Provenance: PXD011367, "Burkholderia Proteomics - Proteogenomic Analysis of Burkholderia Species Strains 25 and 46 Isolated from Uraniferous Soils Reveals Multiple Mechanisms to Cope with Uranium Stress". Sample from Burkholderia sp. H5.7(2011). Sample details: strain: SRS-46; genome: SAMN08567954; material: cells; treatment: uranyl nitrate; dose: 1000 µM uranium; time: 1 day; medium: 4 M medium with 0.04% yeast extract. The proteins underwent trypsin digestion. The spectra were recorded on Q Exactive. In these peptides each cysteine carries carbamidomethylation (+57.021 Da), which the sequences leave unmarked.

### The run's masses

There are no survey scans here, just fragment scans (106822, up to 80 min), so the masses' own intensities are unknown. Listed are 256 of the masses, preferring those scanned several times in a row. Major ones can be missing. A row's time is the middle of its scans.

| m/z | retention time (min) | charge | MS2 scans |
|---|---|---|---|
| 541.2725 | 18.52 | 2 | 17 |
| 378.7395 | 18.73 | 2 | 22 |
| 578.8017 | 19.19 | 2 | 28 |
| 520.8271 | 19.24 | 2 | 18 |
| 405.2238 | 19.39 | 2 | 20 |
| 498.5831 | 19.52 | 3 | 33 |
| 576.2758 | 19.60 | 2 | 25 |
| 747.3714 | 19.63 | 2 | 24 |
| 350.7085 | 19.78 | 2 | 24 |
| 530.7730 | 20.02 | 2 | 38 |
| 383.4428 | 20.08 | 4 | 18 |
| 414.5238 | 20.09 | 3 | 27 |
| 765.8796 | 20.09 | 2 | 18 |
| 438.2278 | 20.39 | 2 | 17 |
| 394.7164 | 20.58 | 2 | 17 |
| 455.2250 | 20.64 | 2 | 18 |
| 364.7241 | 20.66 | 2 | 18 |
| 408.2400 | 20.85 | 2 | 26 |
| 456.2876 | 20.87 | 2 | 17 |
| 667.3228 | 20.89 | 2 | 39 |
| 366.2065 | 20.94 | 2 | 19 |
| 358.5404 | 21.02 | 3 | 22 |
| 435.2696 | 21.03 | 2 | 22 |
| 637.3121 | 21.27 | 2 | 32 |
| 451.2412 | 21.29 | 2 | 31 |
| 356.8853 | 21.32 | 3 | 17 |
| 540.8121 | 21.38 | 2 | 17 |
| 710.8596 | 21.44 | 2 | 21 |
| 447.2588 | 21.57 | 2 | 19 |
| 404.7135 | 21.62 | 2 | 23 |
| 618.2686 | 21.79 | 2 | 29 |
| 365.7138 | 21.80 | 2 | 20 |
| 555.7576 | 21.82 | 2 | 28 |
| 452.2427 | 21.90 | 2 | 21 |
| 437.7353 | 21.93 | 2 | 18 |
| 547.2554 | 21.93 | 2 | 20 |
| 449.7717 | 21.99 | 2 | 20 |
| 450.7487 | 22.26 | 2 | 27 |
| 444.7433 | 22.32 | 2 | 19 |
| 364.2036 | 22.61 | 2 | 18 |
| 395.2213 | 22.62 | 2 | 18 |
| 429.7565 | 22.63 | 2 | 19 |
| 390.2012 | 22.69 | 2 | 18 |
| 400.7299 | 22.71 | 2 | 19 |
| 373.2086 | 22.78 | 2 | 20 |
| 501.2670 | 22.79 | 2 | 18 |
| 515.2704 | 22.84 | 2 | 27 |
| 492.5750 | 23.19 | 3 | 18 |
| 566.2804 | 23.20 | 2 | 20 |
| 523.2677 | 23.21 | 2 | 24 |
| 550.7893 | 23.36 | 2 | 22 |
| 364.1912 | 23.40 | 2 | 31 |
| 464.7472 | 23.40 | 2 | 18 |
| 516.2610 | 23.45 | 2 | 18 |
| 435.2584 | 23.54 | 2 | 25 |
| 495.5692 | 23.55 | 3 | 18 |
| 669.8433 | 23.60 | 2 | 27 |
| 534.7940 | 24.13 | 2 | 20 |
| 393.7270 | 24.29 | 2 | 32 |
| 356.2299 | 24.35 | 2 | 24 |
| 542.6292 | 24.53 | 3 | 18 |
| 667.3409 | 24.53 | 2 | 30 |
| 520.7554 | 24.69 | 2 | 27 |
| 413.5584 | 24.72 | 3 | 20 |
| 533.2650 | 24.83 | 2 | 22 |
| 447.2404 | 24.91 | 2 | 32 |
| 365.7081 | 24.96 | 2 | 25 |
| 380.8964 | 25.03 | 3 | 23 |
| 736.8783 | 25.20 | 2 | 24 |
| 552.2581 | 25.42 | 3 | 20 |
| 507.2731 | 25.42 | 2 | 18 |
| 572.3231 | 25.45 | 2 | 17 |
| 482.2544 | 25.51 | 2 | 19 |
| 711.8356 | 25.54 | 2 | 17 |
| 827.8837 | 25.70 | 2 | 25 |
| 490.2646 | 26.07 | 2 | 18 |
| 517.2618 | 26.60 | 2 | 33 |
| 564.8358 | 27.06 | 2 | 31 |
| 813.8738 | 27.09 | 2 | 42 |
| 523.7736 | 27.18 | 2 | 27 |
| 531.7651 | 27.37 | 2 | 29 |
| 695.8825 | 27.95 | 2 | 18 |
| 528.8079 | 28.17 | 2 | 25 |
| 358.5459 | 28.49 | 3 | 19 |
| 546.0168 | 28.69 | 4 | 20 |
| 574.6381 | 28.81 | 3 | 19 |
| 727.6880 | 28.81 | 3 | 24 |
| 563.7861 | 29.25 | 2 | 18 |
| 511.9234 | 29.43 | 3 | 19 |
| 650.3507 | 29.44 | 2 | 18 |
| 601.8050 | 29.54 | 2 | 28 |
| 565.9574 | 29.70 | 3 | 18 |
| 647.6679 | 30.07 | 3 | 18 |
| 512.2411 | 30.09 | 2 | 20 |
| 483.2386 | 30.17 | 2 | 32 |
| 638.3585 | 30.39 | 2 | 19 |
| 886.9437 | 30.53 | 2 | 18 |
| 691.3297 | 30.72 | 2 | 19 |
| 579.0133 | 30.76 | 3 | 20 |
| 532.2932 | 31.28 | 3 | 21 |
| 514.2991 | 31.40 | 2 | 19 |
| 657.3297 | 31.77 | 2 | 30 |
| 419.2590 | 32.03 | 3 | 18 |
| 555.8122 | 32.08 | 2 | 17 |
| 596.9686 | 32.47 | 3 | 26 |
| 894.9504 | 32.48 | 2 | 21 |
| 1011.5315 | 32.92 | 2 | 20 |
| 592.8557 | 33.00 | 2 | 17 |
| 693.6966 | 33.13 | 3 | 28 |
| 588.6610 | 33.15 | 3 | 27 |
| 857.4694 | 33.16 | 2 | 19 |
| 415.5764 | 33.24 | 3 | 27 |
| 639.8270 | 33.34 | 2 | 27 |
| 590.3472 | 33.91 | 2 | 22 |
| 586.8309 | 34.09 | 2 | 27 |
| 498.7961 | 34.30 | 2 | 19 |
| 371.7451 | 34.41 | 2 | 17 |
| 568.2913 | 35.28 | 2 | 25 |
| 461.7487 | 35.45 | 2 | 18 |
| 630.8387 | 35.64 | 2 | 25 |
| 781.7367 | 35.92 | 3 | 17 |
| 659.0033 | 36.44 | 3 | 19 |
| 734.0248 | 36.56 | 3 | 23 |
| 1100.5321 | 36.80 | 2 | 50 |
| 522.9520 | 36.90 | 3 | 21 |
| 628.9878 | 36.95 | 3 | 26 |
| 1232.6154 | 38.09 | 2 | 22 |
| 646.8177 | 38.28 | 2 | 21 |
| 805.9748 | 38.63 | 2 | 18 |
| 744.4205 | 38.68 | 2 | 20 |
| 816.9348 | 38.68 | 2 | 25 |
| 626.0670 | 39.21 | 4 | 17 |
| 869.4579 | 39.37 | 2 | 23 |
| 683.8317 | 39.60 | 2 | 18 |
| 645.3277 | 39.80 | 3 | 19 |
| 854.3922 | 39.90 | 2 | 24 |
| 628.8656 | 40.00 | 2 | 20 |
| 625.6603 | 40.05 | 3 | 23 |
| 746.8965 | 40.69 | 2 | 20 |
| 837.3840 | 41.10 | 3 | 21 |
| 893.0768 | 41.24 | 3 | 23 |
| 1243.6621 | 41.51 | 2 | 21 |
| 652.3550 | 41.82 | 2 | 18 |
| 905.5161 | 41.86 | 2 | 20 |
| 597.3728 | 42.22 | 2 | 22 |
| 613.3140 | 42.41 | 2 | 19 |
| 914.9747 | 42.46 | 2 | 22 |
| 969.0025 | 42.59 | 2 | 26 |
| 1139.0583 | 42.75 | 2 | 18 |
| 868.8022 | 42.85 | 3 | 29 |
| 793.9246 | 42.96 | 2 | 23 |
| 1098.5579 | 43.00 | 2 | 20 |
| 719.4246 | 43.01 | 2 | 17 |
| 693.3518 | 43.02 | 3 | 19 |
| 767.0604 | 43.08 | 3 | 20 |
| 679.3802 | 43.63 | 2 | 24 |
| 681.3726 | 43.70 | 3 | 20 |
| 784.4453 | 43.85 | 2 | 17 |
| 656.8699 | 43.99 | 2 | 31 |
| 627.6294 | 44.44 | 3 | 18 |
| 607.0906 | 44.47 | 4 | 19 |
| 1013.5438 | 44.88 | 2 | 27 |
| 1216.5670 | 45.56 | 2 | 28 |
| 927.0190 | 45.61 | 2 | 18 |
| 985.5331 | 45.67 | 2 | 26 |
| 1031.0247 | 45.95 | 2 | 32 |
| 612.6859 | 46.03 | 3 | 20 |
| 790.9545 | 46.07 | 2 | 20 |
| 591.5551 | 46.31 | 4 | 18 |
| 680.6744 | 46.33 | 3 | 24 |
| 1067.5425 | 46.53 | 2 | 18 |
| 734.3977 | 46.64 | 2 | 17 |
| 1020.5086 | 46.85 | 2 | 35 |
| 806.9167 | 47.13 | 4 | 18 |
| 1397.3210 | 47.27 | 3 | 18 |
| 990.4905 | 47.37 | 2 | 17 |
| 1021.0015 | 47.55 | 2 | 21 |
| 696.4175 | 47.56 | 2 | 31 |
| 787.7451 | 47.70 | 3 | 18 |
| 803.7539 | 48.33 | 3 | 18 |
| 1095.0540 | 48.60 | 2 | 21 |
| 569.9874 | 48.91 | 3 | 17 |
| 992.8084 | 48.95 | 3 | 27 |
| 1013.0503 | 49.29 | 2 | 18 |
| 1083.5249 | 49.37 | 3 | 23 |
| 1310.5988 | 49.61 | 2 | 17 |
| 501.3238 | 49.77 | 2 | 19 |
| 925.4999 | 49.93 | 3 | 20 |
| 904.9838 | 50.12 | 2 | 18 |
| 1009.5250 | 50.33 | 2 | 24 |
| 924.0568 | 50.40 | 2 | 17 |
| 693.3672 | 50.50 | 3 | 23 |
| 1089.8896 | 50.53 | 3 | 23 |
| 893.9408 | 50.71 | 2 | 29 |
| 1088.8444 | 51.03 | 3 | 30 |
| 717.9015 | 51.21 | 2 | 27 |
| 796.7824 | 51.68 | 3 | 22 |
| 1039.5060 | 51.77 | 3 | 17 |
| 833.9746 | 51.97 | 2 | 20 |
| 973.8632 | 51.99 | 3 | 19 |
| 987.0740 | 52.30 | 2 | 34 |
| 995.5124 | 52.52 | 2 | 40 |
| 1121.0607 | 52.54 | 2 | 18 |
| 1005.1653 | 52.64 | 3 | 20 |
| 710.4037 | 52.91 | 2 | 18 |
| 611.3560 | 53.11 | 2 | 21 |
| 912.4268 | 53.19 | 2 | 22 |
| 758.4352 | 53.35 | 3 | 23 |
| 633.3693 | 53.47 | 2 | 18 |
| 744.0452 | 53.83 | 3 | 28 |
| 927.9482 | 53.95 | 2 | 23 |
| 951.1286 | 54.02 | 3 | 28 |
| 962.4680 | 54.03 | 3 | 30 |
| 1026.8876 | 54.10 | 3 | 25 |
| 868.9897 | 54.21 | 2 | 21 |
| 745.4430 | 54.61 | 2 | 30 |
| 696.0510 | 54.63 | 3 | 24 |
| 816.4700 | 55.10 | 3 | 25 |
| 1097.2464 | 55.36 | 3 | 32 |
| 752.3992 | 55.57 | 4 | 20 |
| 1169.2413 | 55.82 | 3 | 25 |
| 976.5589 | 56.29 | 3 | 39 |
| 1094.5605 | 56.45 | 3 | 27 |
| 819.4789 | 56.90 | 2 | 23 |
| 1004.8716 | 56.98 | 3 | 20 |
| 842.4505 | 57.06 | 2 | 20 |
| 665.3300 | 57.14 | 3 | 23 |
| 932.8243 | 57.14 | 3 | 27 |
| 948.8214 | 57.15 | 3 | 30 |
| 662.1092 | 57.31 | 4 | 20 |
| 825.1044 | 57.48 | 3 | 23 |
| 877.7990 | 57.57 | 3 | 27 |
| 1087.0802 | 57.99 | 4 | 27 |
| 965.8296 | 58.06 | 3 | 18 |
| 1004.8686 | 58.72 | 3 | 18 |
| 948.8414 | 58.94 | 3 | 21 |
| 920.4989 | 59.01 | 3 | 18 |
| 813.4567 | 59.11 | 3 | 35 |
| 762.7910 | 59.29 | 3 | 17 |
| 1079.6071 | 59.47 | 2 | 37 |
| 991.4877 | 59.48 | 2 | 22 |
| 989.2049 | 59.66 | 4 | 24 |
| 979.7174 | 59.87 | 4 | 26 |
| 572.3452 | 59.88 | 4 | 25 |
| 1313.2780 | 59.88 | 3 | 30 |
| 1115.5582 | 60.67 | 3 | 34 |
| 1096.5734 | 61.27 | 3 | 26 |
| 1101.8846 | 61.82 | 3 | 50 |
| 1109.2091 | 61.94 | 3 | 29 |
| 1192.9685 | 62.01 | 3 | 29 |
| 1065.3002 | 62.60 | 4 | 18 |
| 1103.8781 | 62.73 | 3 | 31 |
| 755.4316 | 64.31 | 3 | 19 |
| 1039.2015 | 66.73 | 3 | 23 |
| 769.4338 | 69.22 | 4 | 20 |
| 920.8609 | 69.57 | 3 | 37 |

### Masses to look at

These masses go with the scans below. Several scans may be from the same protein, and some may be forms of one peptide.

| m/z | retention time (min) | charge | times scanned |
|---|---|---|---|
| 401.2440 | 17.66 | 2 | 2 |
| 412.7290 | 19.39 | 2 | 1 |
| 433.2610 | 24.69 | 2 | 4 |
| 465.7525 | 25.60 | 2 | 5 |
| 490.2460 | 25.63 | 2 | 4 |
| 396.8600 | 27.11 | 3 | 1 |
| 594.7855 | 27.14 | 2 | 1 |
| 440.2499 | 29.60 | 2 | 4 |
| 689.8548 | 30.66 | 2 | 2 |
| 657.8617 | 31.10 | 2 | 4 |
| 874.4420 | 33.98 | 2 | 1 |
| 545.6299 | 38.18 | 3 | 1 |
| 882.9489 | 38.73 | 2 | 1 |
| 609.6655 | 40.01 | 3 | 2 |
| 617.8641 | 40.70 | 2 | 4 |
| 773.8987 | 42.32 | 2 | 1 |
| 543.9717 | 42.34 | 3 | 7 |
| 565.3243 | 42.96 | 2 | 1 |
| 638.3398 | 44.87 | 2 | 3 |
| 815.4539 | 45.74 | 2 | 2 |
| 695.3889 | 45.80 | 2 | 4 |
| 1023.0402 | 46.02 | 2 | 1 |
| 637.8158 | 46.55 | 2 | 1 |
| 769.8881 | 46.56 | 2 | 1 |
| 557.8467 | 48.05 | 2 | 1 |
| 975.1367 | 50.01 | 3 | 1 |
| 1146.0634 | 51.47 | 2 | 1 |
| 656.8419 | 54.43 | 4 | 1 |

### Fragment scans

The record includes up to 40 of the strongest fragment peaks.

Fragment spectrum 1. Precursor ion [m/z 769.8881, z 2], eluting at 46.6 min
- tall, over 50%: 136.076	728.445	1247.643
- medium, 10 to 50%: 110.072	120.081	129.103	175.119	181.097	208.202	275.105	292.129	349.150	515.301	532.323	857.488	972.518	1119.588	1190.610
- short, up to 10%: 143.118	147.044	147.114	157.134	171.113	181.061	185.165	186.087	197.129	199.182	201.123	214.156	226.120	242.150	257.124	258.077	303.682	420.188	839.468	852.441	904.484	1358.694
Interpretation: YQGAFDEPVPLFR 99%
Protein: Oxidoreductase (VL15_30025, A0A0J5WGD0, Burkholderia cepacia)
Fragment assignments:
ion	m/z
immonium F	120.081
immonium Y	136.076
y1	175.119
QG internal	186.087
PV internal	197.129
QGA internal	257.124
b2-NH3	275.105
b2	292.129
b3	349.150
b4	420.188
y4-NH3	515.301
y4	532.323
y6	728.445
y7	857.488
y8	972.518
y9	1119.588
y10	1190.610
y11	1247.643

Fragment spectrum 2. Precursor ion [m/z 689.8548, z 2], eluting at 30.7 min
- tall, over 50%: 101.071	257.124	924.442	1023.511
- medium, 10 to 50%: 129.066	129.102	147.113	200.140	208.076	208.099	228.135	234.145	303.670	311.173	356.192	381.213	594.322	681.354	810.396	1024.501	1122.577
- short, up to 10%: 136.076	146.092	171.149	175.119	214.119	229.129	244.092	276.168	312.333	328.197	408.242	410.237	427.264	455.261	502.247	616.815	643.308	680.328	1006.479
Interpretation: GAQVVNESGGVFSK 99%
Protein: Aldehyde dehydrogenase (WL73_31560, A0A119MUC6, Burkholderia ubonensis)
Fragment assignments:
ion	m/z
a2	101.071
b2	129.066
y1-H2O	129.102
y1	147.113
QV-CO internal	200.140
VN internal	214.119
QV internal	228.135
a3	229.129
y2	234.145
NE internal	244.092
b3	257.124
a4	328.197
b4	356.192
y3	381.213
a5	427.264
b5	455.261
y6	594.322
y12-H2O 2+	616.815
y7	681.354
y8	810.396
y9	924.442
y10-NH3	1006.479
y10	1023.511
y11	1122.577

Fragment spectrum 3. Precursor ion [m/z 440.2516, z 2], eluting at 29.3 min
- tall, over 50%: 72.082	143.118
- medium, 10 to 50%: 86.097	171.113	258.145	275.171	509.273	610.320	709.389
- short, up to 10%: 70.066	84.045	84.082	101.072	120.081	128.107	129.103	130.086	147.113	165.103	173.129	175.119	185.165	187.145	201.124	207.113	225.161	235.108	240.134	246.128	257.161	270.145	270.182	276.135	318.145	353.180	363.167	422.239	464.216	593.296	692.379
Interpretation: GLVTSFQK 99%
Protein: Peptidase (WL29_15405, A0A107YPJ8, Burkholderia ubonensis)
Fragment assignments:
ion	m/z
immonium V	72.082
immonium Q-NH3	84.045
immonium K-NH3	84.082
immonium L/I	86.097
immonium Q	101.072
immonium F	120.081
y1-H2O	129.103
y1-NH3	130.086
a2	143.118
y1	147.113
b2	171.113
VT-CO internal	173.129
VT internal	201.124
SF-CO internal	207.113
SF internal	235.108
y2-H2O	257.161
y2-NH3	258.145
b3	270.182
y2	275.171
FQ internal	276.135
SFQ internal	363.167
y3	422.239
TSFQ internal	464.216
y4	509.273
y5-NH3	593.296
y5	610.320
y6	709.389

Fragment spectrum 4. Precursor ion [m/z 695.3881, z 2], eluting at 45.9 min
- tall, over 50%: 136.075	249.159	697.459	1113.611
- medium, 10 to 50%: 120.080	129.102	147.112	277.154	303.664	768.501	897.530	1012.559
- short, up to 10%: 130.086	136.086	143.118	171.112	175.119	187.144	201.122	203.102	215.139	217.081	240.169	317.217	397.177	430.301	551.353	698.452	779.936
Interpretation: YLTDEAPGILGLK 99%
Protein: Glutathione peroxidase (bsaA, A0A104AY53, Burkholderia cepacia)
Fragment assignments:
ion	m/z
y1-H2O	129.102
y1-NH3	130.086
immonium Y	136.075
GI-CO internal	143.118
y1	147.112
GI internal	171.112
LT-CO internal	187.144
LT internal	215.139
TD internal	217.081
a2	249.159
b2	277.154
y3	317.217
y4	430.301
PGILGL internal	551.353
y7	697.459
y8	768.501
y9	897.530
y10	1012.559
y11	1113.611

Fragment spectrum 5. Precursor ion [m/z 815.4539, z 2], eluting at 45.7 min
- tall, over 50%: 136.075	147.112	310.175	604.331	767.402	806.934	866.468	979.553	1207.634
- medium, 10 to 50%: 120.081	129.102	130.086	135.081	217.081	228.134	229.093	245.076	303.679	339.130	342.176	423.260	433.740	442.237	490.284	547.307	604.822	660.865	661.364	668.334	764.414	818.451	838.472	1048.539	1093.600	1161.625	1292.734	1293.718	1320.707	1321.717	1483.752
Interpretation: RGEVPEVVLNNLYK 99%
Protein: DNA gyrase subunit A (gyrA, A0A8I1AMJ8, Burkholderia cepacia)
Fragment assignments:
ion	m/z
y1-H2O	129.102
y1-NH3	130.086
immonium Y	136.075
y1	147.112
LN internal	228.134
NN internal	229.093
y2	310.175
LNN internal	342.176
y3	423.260
b8 2+	433.740
b4	442.237
b9 2+	490.284
b10 2+	547.307
b11 2+	604.331
b12 2+	660.865
b6	668.334
b7	767.402
precursor-NH3 2+	806.934
a8	838.472
b8	866.468
b9	979.553
b10	1093.600
b11	1207.634
a12	1292.734
b12	1320.707
b12 13C	1321.717

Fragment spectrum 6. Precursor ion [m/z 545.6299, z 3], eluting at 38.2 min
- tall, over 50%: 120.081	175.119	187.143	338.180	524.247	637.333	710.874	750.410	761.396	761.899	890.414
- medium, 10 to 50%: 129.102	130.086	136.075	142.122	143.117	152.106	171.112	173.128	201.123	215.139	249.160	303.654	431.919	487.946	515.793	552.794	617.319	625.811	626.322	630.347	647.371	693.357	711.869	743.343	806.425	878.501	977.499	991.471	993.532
Interpretation: LTGLEQDKIIGEYR 99%
Protein: DNA gyrase subunit A (gyrA, A0A8I1AMJ8, Burkholderia cepacia)
Fragment assignments:
ion	m/z
immonium Y	136.075
GL-CO internal	143.117
GL internal	171.112
y1	175.119
a2	187.143
b2	215.139
y2	338.180
y4	524.247
y9-NH3 2+	552.794
y10 2+	625.811
y5	637.333
y12 2+	710.874
y6	750.410
y13 2+	761.396
y13 2+ 13C	761.899
y7	878.501
y8	993.532

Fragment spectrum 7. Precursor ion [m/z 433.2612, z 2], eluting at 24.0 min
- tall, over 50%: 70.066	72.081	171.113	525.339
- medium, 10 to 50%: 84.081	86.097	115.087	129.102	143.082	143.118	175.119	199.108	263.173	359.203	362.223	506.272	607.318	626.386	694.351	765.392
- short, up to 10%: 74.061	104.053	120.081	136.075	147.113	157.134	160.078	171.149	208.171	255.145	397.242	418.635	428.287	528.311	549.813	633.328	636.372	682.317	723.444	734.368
Interpretation: AAPTPPIAK 99%
Protein: DNA gyrase subunit A (gyrA, A0A8I1AMJ8, Burkholderia cepacia)
Fragment assignments:
ion	m/z
immonium P	70.066
immonium T	74.061
immonium K-NH3	84.081
immonium L/I	86.097
a2	115.087
y1-H2O	129.102
b2	143.082
y1	147.113
y5 2+	263.173
y7 2+	362.223
y4	428.287
y5	525.339
y6	626.386
y7	723.444
Apparently also in the isolation window: VASTFSPR (2+), giving b2 171.113, y1 175.119, y3 359.203, y4 506.272, y5 607.318, y6 694.351, y7 765.392

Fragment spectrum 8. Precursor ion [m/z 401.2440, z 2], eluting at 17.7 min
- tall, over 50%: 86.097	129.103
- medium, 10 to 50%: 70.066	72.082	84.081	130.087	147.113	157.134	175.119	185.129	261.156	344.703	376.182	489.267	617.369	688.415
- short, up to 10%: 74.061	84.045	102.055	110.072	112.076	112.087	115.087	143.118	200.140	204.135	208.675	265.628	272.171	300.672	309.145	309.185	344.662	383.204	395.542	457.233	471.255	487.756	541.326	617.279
Interpretation: LAKLDGGK 99%
Protein: Peptidase (WL29_15405, A0A107YPJ8, Burkholderia ubonensis)
Fragment assignments:
ion	m/z
immonium K-NH3	84.081
immonium L/I	86.097
y1-H2O	129.103
y1-NH3	130.087
y1	147.113
a2	157.134
b2	185.129
AK internal	200.140
y2	204.135
y3	261.156
y6-NH3 2+	300.672
y6 2+	309.185
y7 2+	344.703
y4	376.182
y5-H2O	471.255
y5	489.267

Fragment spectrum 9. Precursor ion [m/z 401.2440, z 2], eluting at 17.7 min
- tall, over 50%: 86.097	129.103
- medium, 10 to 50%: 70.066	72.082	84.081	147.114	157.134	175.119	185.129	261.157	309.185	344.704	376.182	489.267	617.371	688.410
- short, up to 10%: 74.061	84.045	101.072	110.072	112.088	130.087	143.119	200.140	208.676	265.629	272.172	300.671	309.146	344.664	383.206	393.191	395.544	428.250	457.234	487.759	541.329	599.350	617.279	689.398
Same precursor as scan 8 and at about the same time. The peaks in common include scan 8's b2, y1, y3, y4, y5, y6 2+ and y7 2+.
Interpretation: LAKLDGGK 99%
Protein: Peptidase (WL29_15405, A0A107YPJ8, Burkholderia ubonensis)
Fragment assignments:
ion	m/z
immonium K-NH3	84.081
immonium L/I	86.097
y1-H2O	129.103
y1-NH3	130.087
y1	147.114
a2	157.134
b2	185.129
AK internal	200.140
y3	261.157
y6-NH3 2+	300.671
y6 2+	309.185
y7 2+	344.704
y4	376.182
AKLD internal	428.250
y5	489.267
b5	541.329
y6-H2O	599.350
y6	617.371
y7	688.410

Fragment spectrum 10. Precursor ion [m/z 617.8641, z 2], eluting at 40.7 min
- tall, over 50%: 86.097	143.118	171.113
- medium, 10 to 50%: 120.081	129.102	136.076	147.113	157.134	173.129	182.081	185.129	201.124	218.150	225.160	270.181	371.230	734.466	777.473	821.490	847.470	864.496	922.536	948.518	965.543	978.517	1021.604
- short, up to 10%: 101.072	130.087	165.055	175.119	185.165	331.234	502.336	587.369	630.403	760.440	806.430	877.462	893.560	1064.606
Against scan 3, the neutral mass is about 355.23 Da heavier. Shared peaks include that scan's b2, b3 and y1. Shifted by that mass: that scan's y4 to 864.496 (y7 here), y5 to 965.543 (y8 here), y6 to 1064.606 (y9 here).
Interpretation: GLVTSFQK[+43.0058]LAK 90%
Protein: Peptidase (WL29_15405, A0A107YPJ8, Burkholderia ubonensis)
Fragment assignments:
ion	m/z
immonium L/I	86.097
immonium Q	101.072
immonium F	120.081
y1-H2O	129.102
y1-NH3	130.087
a2	143.118
y1	147.113
LA-CO internal	157.134
b2	171.113
LA internal	185.129
y2-NH3	201.124
y2	218.150
b3	270.181
y3	331.234
b4	371.230
y4	502.336
y6-NH3	760.440
y7-NH3	847.470
y7	864.496
y8-NH3	948.518
y8	965.543
y9	1064.606

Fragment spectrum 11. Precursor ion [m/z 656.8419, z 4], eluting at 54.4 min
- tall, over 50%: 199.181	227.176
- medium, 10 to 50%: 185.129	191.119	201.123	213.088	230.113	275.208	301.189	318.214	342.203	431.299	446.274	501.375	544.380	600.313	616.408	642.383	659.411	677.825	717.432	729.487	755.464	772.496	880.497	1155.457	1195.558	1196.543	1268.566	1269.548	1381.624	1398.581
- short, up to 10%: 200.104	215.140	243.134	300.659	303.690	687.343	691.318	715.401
Interpretation: no peptide assigned

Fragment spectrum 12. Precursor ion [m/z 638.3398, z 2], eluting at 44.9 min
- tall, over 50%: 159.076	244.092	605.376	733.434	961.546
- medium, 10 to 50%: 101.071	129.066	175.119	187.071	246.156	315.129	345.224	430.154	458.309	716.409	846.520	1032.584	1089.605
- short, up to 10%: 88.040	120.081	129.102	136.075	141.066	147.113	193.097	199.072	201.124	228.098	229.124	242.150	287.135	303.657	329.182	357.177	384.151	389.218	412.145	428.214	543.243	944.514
Interpretation: DAGADLQFIVAR 99%
Protein: Amino acid-binding protein (WT26_30740, A0A1B4Q226, Burkholderia cepacia)
Fragment assignments:
ion	m/z
a1	88.040
immonium Q	101.071
immonium F	120.081
AG internal	129.066
a2	159.076
y1	175.119
b2	187.071
LQ internal	242.150
b3	244.092
y2	246.156
a4	287.135
b4	315.129
y3	345.224
DLQ internal	357.177
LQF internal	389.218
b5-H2O	412.145
ADLQ internal	428.214
b5	430.154
y4	458.309
b6	543.243
y5	605.376
y6-NH3	716.409
y6	733.434
y7	846.520
y8-NH3	944.514
y8	961.546
y9	1032.584
y10	1089.605

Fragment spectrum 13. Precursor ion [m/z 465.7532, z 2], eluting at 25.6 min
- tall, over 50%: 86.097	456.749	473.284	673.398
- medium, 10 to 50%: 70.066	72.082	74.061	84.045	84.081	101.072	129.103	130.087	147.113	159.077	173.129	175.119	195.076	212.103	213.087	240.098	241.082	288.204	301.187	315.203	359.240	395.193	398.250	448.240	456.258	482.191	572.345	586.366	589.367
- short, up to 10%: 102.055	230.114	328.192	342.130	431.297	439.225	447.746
Interpretation: QESINALR 99%
Protein: Probable GTP-binding protein EngB (ysxC, A0AA89CL84, Burkholderia cepacia)
Fragment assignments:
ion	m/z
immonium E-H2O	84.045
immonium L/I	86.097
a1	101.072
immonium E	102.055
y1	175.119
a2	230.114
b2-H2O	240.098
b2-NH3	241.082
y2	288.204
y3	359.240
y4-NH3	456.258
precursor-H2O 2+	456.749
y4	473.284
y5	586.366
y6	673.398

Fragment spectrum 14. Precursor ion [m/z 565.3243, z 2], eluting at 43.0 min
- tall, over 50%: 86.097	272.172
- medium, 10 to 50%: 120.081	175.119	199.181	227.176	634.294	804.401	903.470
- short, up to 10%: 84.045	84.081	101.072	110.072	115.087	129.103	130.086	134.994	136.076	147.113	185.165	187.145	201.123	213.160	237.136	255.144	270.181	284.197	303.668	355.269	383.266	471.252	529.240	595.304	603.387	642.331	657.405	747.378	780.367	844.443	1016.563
Interpretation: unidentified

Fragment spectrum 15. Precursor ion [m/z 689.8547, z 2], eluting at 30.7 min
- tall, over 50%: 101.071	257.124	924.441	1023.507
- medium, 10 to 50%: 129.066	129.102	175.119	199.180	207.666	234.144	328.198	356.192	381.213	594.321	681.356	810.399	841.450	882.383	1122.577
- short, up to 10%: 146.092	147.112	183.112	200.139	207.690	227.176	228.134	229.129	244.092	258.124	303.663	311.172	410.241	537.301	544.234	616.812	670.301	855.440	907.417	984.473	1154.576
The same precursor as scan 2 and at about the same time. The peaks in common include scan 2's y2, y3, y6, y7, y8, y9, y10 and y11.
Interpretation: GAQVVNESGGVFSK 99%
Protein: Aldehyde dehydrogenase (WL73_31560, A0A119MUC6, Burkholderia ubonensis)
Fragment assignments:
ion	m/z
a2	101.071
b2	129.066
y1-H2O	129.102
y1	147.112
QV-CO internal	200.139
QV internal	228.134
a3	229.129
y2	234.144
NE internal	244.092
b3	257.124
a4	328.198
b4	356.192
y3	381.213
y5	537.301
y6	594.321
y12-H2O 2+	616.812
y7	681.356
y8	810.399
y9-NH3	907.417
y9	924.441
y10	1023.507
y11	1122.577

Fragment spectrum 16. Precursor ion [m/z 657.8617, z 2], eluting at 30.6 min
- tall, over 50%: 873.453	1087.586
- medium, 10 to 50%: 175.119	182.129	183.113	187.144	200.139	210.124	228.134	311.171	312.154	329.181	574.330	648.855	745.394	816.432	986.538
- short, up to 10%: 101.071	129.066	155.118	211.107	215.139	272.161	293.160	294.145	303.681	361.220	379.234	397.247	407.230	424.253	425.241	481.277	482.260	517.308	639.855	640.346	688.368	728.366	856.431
Interpretation: AKEIQRQQSAR 60%
Protein: Uncharacterized protein (WK67_00015, A0AAU8UL24, Burkholderia ubonensis), if the peptide is right
Fragment assignments:
ion	m/z
immonium Q	101.071
y1	175.119
b2-H2O	182.129
b2-NH3	183.113
b2	200.139
b3-H2O	311.171
b3-NH3	312.154
b3	329.181
b4-H2O	424.253
b4-NH3	425.241
precursor-H2O 2+	648.855
y6-NH3	728.366
y6	745.394
y7-NH3	856.431
y7	873.453
y8	986.538

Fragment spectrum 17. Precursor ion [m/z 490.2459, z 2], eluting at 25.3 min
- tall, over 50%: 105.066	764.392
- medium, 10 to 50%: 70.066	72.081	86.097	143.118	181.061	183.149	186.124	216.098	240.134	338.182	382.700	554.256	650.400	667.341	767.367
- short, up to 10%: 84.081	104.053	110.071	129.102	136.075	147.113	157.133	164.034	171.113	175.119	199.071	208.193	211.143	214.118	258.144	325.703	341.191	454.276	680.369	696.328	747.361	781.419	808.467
Interpretation: SQPLSEYR 99%
Protein: DNA gyrase subunit A (gyrA, A0A8I1AMJ8, Burkholderia cepacia)
Fragment assignments:
ion	m/z
immonium P	70.066
immonium L/I	86.097
immonium Y	136.075
y1	175.119
PL-CO internal	183.149
b2-NH3	199.071
PL internal	211.143
b2	216.098
y2	338.182
y6 2+	382.700
y4	554.256
y5	667.341
y6-NH3	747.361
y6	764.392

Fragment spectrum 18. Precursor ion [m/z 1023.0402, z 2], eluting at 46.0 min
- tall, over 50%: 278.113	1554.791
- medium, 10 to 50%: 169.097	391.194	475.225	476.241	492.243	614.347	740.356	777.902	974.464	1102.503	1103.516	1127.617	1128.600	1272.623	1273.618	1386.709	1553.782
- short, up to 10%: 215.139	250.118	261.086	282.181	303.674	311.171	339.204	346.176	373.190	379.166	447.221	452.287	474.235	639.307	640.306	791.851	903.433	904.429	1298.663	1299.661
Interpretation: unassigned

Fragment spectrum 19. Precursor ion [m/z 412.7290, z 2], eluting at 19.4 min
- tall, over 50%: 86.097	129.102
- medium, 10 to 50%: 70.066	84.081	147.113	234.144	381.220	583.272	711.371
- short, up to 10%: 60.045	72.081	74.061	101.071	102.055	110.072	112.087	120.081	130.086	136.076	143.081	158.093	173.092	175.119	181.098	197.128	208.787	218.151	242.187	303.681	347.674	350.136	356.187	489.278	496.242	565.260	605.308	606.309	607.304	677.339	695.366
Interpretation: LKSDFSK 99%
Protein: Phosphoribosylamine--glycine ligase (purD, A0AAW3N549, Burkholderia ubonensis)
Fragment assignments:
ion	m/z
immonium S	60.045
immonium K-NH3	84.081
immonium L/I	86.097
immonium F	120.081
y1-H2O	129.102
y1-NH3	130.086
y1	147.113
y2	234.144
b2	242.187
y6-NH3 2+	347.674
SDF internal	350.136
y6 2+	356.187
y3	381.220
y4	496.242
y5-H2O	565.260
y5	583.272
y6	711.371

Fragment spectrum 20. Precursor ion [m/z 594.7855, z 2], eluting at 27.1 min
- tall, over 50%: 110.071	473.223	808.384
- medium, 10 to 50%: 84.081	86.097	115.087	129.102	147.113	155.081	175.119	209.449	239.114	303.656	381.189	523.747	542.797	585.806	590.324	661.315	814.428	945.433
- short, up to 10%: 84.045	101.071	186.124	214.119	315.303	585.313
Interpretation: AATHFEEIDR 99%
Protein: DNA gyrase subunit A (gyrA, A0A8I1AMJ8, Burkholderia cepacia)
Fragment assignments:
ion	m/z
immonium E-H2O	84.045
immonium L/I	86.097
immonium H	110.071
a2	115.087
y1	175.119
TH internal	239.114
b4	381.189
y7 2+	473.223
y8 2+	523.747
y5	661.315
y6	808.384
y7	945.433

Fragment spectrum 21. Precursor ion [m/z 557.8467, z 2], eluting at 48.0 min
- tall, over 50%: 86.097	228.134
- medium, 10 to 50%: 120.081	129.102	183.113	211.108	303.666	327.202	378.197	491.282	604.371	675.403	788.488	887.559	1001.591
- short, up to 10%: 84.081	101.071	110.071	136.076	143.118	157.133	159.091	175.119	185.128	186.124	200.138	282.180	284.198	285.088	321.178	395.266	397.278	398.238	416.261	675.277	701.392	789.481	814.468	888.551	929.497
Interpretation: INVLALIGSSK 99%
Protein: Aldehyde dehydrogenase (WL73_31560, A0A119MUC6, Burkholderia ubonensis)
Fragment assignments:
ion	m/z
immonium K-NH3	84.081
immonium L/I	86.097
y1-H2O	129.102
LA-CO internal	157.133
LA internal	185.128
a2	200.138
b2-NH3	211.108
b2	228.134
VLA internal	284.198
y3	321.178
b3	327.202
y4	378.197
VLAL internal	397.278
NVLA internal	398.238
y5	491.282
y6	604.371
y7	675.403
y8	788.488
y9	887.559
y10	1001.591

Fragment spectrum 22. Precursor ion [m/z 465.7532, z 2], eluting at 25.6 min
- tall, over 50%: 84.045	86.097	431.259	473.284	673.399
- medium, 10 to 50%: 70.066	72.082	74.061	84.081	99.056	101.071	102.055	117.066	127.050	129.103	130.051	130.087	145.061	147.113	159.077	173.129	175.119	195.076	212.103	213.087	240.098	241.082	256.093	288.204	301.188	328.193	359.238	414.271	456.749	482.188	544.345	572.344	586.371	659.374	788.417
The same precursor as scan 13 and at about the same time. Recurring here: that scan's y1, y2, y3, y4, y5 and y6.
Interpretation: QESINALR 99%
Protein: Probable GTP-binding protein EngB (ysxC, A0AA89CL84, Burkholderia cepacia)
Fragment assignments:
ion	m/z
immonium E-H2O	84.045
immonium L/I	86.097
a1	101.071
immonium E	102.055
y1	175.119
b2-H2O	240.098
b2-NH3	241.082
y2	288.204
y3	359.238
precursor-H2O 2+	456.749
y4	473.284
y5	586.371
y6	673.399

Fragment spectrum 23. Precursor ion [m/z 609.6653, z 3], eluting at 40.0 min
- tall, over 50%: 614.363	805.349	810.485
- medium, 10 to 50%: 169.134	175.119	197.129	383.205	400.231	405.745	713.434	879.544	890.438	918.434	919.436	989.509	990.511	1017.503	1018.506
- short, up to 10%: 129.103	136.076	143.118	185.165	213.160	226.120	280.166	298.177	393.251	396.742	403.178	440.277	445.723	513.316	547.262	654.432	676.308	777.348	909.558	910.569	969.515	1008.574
Interpretation: unknown

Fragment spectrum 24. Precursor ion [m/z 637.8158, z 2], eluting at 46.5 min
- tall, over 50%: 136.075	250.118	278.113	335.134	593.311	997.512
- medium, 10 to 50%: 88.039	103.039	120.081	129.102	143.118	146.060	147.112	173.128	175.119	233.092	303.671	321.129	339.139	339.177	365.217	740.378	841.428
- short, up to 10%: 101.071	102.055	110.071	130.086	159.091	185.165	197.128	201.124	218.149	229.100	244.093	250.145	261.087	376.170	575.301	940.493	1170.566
Interpretation: NYGVTFPMFAK 99%
Protein: Glutathione peroxidase (bsaA, A0A104AY53, Burkholderia cepacia)
Fragment assignments:
ion	m/z
immonium F	120.081
y1-H2O	129.102
y1-NH3	130.086
immonium Y	136.075
y1	147.112
y2-NH3	201.124
y2	218.149
PM internal	229.100
a2	250.118
b2-NH3	261.087
b2	278.113
b3	335.134
y3	365.217
FPM internal	376.170
y5	593.311
y6	740.378
y7	841.428
y8	940.493
y9	997.512

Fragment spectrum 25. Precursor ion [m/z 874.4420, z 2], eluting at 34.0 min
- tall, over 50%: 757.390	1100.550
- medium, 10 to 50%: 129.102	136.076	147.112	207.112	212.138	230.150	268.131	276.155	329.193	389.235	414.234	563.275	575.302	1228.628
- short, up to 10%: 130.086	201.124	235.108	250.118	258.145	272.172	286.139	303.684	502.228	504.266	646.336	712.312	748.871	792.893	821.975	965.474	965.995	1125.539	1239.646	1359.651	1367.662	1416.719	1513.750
Interpretation: not identified

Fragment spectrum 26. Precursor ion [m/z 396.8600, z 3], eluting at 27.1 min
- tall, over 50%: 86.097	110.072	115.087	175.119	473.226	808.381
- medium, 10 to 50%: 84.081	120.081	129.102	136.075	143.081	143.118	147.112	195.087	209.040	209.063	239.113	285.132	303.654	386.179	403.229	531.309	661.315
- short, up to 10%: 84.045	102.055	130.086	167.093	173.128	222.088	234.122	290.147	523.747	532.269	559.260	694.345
Same neutral mass as scan 20, at another charge and at about the same time. Shared peaks include scan 20's y1, y5, y6, y7 2+ and y8 2+.
Interpretation: AATHFEEIDR 99%
Protein: DNA gyrase subunit A (gyrA, A0A8I1AMJ8, Burkholderia cepacia)
Fragment assignments:
ion	m/z
immonium E-H2O	84.045
immonium L/I	86.097
immonium E	102.055
immonium H	110.072
a2	115.087
immonium F	120.081
b2	143.081
y1	175.119
TH internal	239.113
HF internal	285.132
y2	290.147
THF internal	386.179
y3	403.229
y7 2+	473.226
y8 2+	523.747
y4	532.269
y9 2+	559.260
y5	661.315
y6	808.381

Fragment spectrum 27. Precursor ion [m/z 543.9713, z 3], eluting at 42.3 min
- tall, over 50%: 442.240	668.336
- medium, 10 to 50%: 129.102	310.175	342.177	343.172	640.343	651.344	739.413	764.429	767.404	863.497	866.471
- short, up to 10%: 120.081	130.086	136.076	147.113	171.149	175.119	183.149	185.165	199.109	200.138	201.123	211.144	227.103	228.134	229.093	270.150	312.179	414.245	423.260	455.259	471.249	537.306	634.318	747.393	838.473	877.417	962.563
Same neutral mass as scan 5, at another charge, but 3 min earlier. The peaks in common include that scan's b4, b6, b7, b8, y1, y2 and y3.
Interpretation: RGEVPEVVLNNLYK 99%
Protein: DNA gyrase subunit A (gyrA, A0A8I1AMJ8, Burkholderia cepacia)
Fragment assignments:
ion	m/z
y1-H2O	129.102
y1-NH3	130.086
immonium Y	136.076
y1	147.113
PE-CO internal	199.109
LN-CO internal	200.138
PE internal	227.103
LN internal	228.134
NN internal	229.093
b5 2+	270.150
y2	310.175
LNN internal	342.177
b3	343.172
a4	414.245
y3	423.260
b4	442.240
LNNL internal	455.259
y4	537.306
y5-NH3	634.318
a6	640.343
y5	651.344
b6	668.336
a7	739.413
y6	764.429
b7	767.404
a8	838.473
y7	863.497
b8	866.471
y8	962.563

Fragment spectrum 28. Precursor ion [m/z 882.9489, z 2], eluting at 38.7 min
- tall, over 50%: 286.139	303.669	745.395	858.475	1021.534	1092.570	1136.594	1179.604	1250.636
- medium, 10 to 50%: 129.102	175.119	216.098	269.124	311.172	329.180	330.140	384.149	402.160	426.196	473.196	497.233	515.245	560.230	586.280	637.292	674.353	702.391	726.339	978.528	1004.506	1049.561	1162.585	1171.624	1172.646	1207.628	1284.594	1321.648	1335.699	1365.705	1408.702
Interpretation: QSADALFTVSDARDLR 65%
Protein: Guanine deaminase (WK53_21515, A0AAW3NIL3, Burkholderia ubonensis), if the peptide is right
Fragment assignments:
ion	m/z
y1	175.119
b2	216.098
b3-H2O	269.124
b4-H2O	384.149
b4	402.160
b5	473.196
b6	586.280
y6	745.395
y10-NH3	1162.585
y10	1179.604

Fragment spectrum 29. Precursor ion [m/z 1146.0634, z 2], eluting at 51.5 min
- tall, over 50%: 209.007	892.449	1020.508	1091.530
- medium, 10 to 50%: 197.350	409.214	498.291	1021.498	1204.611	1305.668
Interpretation: STLYSFSAETLAGAPASLDAYR 90%
Protein: Glutathione peroxidase (bsaA, A0A104AY53, Burkholderia cepacia)
Fragment assignments:
ion	m/z
y3	409.214
y8	892.449
y10	1020.508
y11	1091.530
y12	1204.611
y13	1305.668

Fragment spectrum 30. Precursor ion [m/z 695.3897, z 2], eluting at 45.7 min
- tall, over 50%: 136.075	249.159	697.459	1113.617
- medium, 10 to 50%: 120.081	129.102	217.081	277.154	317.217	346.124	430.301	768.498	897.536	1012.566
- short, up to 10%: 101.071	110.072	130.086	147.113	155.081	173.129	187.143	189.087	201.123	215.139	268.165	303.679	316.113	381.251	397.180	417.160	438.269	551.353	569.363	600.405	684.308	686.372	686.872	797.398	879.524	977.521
The same precursor as scan 4 and at about the same time. Shared peaks include that scan's y1, y3, y4, y7, y8, y9, y10 and y11.
Interpretation: YLTDEAPGILGLK 99%
Protein: Glutathione peroxidase (bsaA, A0A104AY53, Burkholderia cepacia)
Fragment assignments:
ion	m/z
y1-H2O	129.102
y1-NH3	130.086
immonium Y	136.075
y1	147.113
PG internal	155.081
LT-CO internal	187.143
TD-CO internal	189.087
LT internal	215.139
TD internal	217.081
a2	249.159
PGI internal	268.165
b2	277.154
DEA internal	316.113
y3	317.217
TDE internal	346.124
PGIL internal	381.251
TDEA internal	417.160
y4	430.301
PGILG internal	438.269
PGILGL internal	551.353
y6	600.405
precursor-H2O 2+	686.372
precursor-NH3 2+	686.872
y7	697.459
y8	768.498
y9-H2O	879.524
y9	897.536
y10	1012.566
y11	1113.617

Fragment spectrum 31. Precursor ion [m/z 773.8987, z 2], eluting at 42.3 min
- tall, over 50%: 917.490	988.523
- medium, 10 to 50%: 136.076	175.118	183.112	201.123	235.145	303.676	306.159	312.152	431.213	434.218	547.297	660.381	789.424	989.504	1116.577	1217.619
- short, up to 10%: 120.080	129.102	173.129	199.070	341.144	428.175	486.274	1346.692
Interpretation: LSETQAQEILQMR 99%
Protein: a variant or close relative of DNA gyrase subunit A (gyrA, A0A8I1AMJ8, Burkholderia cepacia)
Fragment assignments:
ion	m/z
a2	173.129
y1	175.118
b2-H2O	183.112
b2	201.123
y2	306.159
b3-H2O	312.152
b4	431.213
y3	434.218
ILQM internal	486.274
y4	547.297
y5	660.381
y6	789.424
y7	917.490
y8	988.523
y9	1116.577
y10	1217.619

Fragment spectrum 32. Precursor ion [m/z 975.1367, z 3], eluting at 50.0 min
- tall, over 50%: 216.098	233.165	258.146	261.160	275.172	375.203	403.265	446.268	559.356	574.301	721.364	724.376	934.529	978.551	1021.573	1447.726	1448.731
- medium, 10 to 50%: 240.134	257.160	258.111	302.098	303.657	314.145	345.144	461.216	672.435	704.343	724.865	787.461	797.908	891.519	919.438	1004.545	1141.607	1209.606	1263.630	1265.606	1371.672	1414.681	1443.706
Interpretation: FINAQFSQSQESAADDYSFDLLK[+43.0058]QK 90%
Protein: Peptidase (WL29_15405, A0A107YPJ8, Burkholderia ubonensis)
Fragment assignments:
ion	m/z
SQ internal	216.098
a2	233.165
y2-H2O	257.160
y2-NH3	258.146
b2	261.160
y2	275.172
ADD internal	302.098
NAQ internal	314.145
b3	375.203
y3	446.268
NAQF internal	461.216
y4	559.356
b5	574.301
y5	672.435
b6-NH3	704.343
b6	721.364
y6	787.461
b8-NH3	919.438
y7	934.529
y8-NH3	1004.545
y8	1021.573
y11	1414.681

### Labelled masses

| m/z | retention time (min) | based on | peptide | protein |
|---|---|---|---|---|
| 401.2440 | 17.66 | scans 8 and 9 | LAKLDGGK | Peptidase (A0A107YPJ8) |
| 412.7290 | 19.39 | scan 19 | LKSDFSK | purD |
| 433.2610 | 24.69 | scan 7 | AAPTPPIAK | gyrA |
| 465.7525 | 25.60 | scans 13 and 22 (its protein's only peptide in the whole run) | QESINALR | ysxC (rests on one peptide) |
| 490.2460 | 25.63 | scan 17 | SQPLSEYR | gyrA |
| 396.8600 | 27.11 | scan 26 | AATHFEEIDR | gyrA |
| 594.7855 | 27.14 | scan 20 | AATHFEEIDR | gyrA |
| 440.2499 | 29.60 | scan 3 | GLVTSFQK | Peptidase (A0A107YPJ8) |
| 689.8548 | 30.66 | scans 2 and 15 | GAQVVNESGGVFSK | Aldehyde dehydrogenase (A0A119MUC6) |
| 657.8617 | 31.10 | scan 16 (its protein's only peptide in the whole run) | AKEIQRQQSAR (uncertain) | Uncharacterized protein (A0AAU8UL24), if the peptide is right (rests on one peptide) |
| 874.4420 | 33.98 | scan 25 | no label | - |
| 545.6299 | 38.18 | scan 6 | LTGLEQDKIIGEYR | gyrA |
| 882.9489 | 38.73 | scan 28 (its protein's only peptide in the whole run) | QSADALFTVSDARDLR (uncertain) | Guanine deaminase (A0AAW3NIL3), if the peptide is right (rests on one peptide) |
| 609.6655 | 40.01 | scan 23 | no label | - |
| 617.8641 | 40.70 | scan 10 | GLVTSFQK[+43.0058]LAK | Peptidase (A0A107YPJ8) |
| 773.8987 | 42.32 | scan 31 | LSETQAQEILQMR | a variant or close relative of gyrA |
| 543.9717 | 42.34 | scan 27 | RGEVPEVVLNNLYK | gyrA |
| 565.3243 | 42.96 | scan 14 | no label | - |
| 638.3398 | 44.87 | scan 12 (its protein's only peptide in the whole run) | DAGADLQFIVAR | Amino acid-binding protein (A0A1B4Q226) (rests on one peptide) |
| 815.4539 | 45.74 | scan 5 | RGEVPEVVLNNLYK | gyrA |
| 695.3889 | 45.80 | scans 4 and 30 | YLTDEAPGILGLK | bsaA |
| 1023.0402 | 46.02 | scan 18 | no label | - |
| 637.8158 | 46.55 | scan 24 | NYGVTFPMFAK | bsaA |
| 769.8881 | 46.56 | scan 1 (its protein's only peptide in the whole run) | YQGAFDEPVPLFR | Oxidoreductase (A0A0J5WGD0) (rests on one peptide) |
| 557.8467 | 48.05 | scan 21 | INVLALIGSSK | Aldehyde dehydrogenase (A0A119MUC6) |
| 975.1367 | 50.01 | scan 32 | FINAQFSQSQESAADDYSFDLLK[+43.0058]QK | Peptidase (A0A107YPJ8) |
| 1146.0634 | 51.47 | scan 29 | STLYSFSAETLAGAPASLDAYR | bsaA |
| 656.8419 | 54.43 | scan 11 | no label | - |

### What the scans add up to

- Scans 2, 15 and 21: 2 peptides of Aldehyde dehydrogenase (WL73_31560, A0A119MUC6, Burkholderia ubonensis). These scans cover residues 257-267 and 383-396 of its 542 residues.
- Scans 3, 8, 9, 10 and 32: 4 peptides of Peptidase (WL29_15405, A0A107YPJ8, Burkholderia ubonensis). These scans cover residues 183-207 and 213-228 of its 253 residues.
- Scans 4, 24, 29 and 30: 3 peptides of Glutathione peroxidase (bsaA, A0A104AY53, Burkholderia cepacia). These scans cover residues 2-23, 85-95 and 109-121 of its 159 residues.
- Scans 5, 6, 7, 17, 20, 26, 27 and 31: 6 peptides of DNA gyrase subunit A (gyrA, A0A8I1AMJ8, Burkholderia cepacia) or of its close relatives.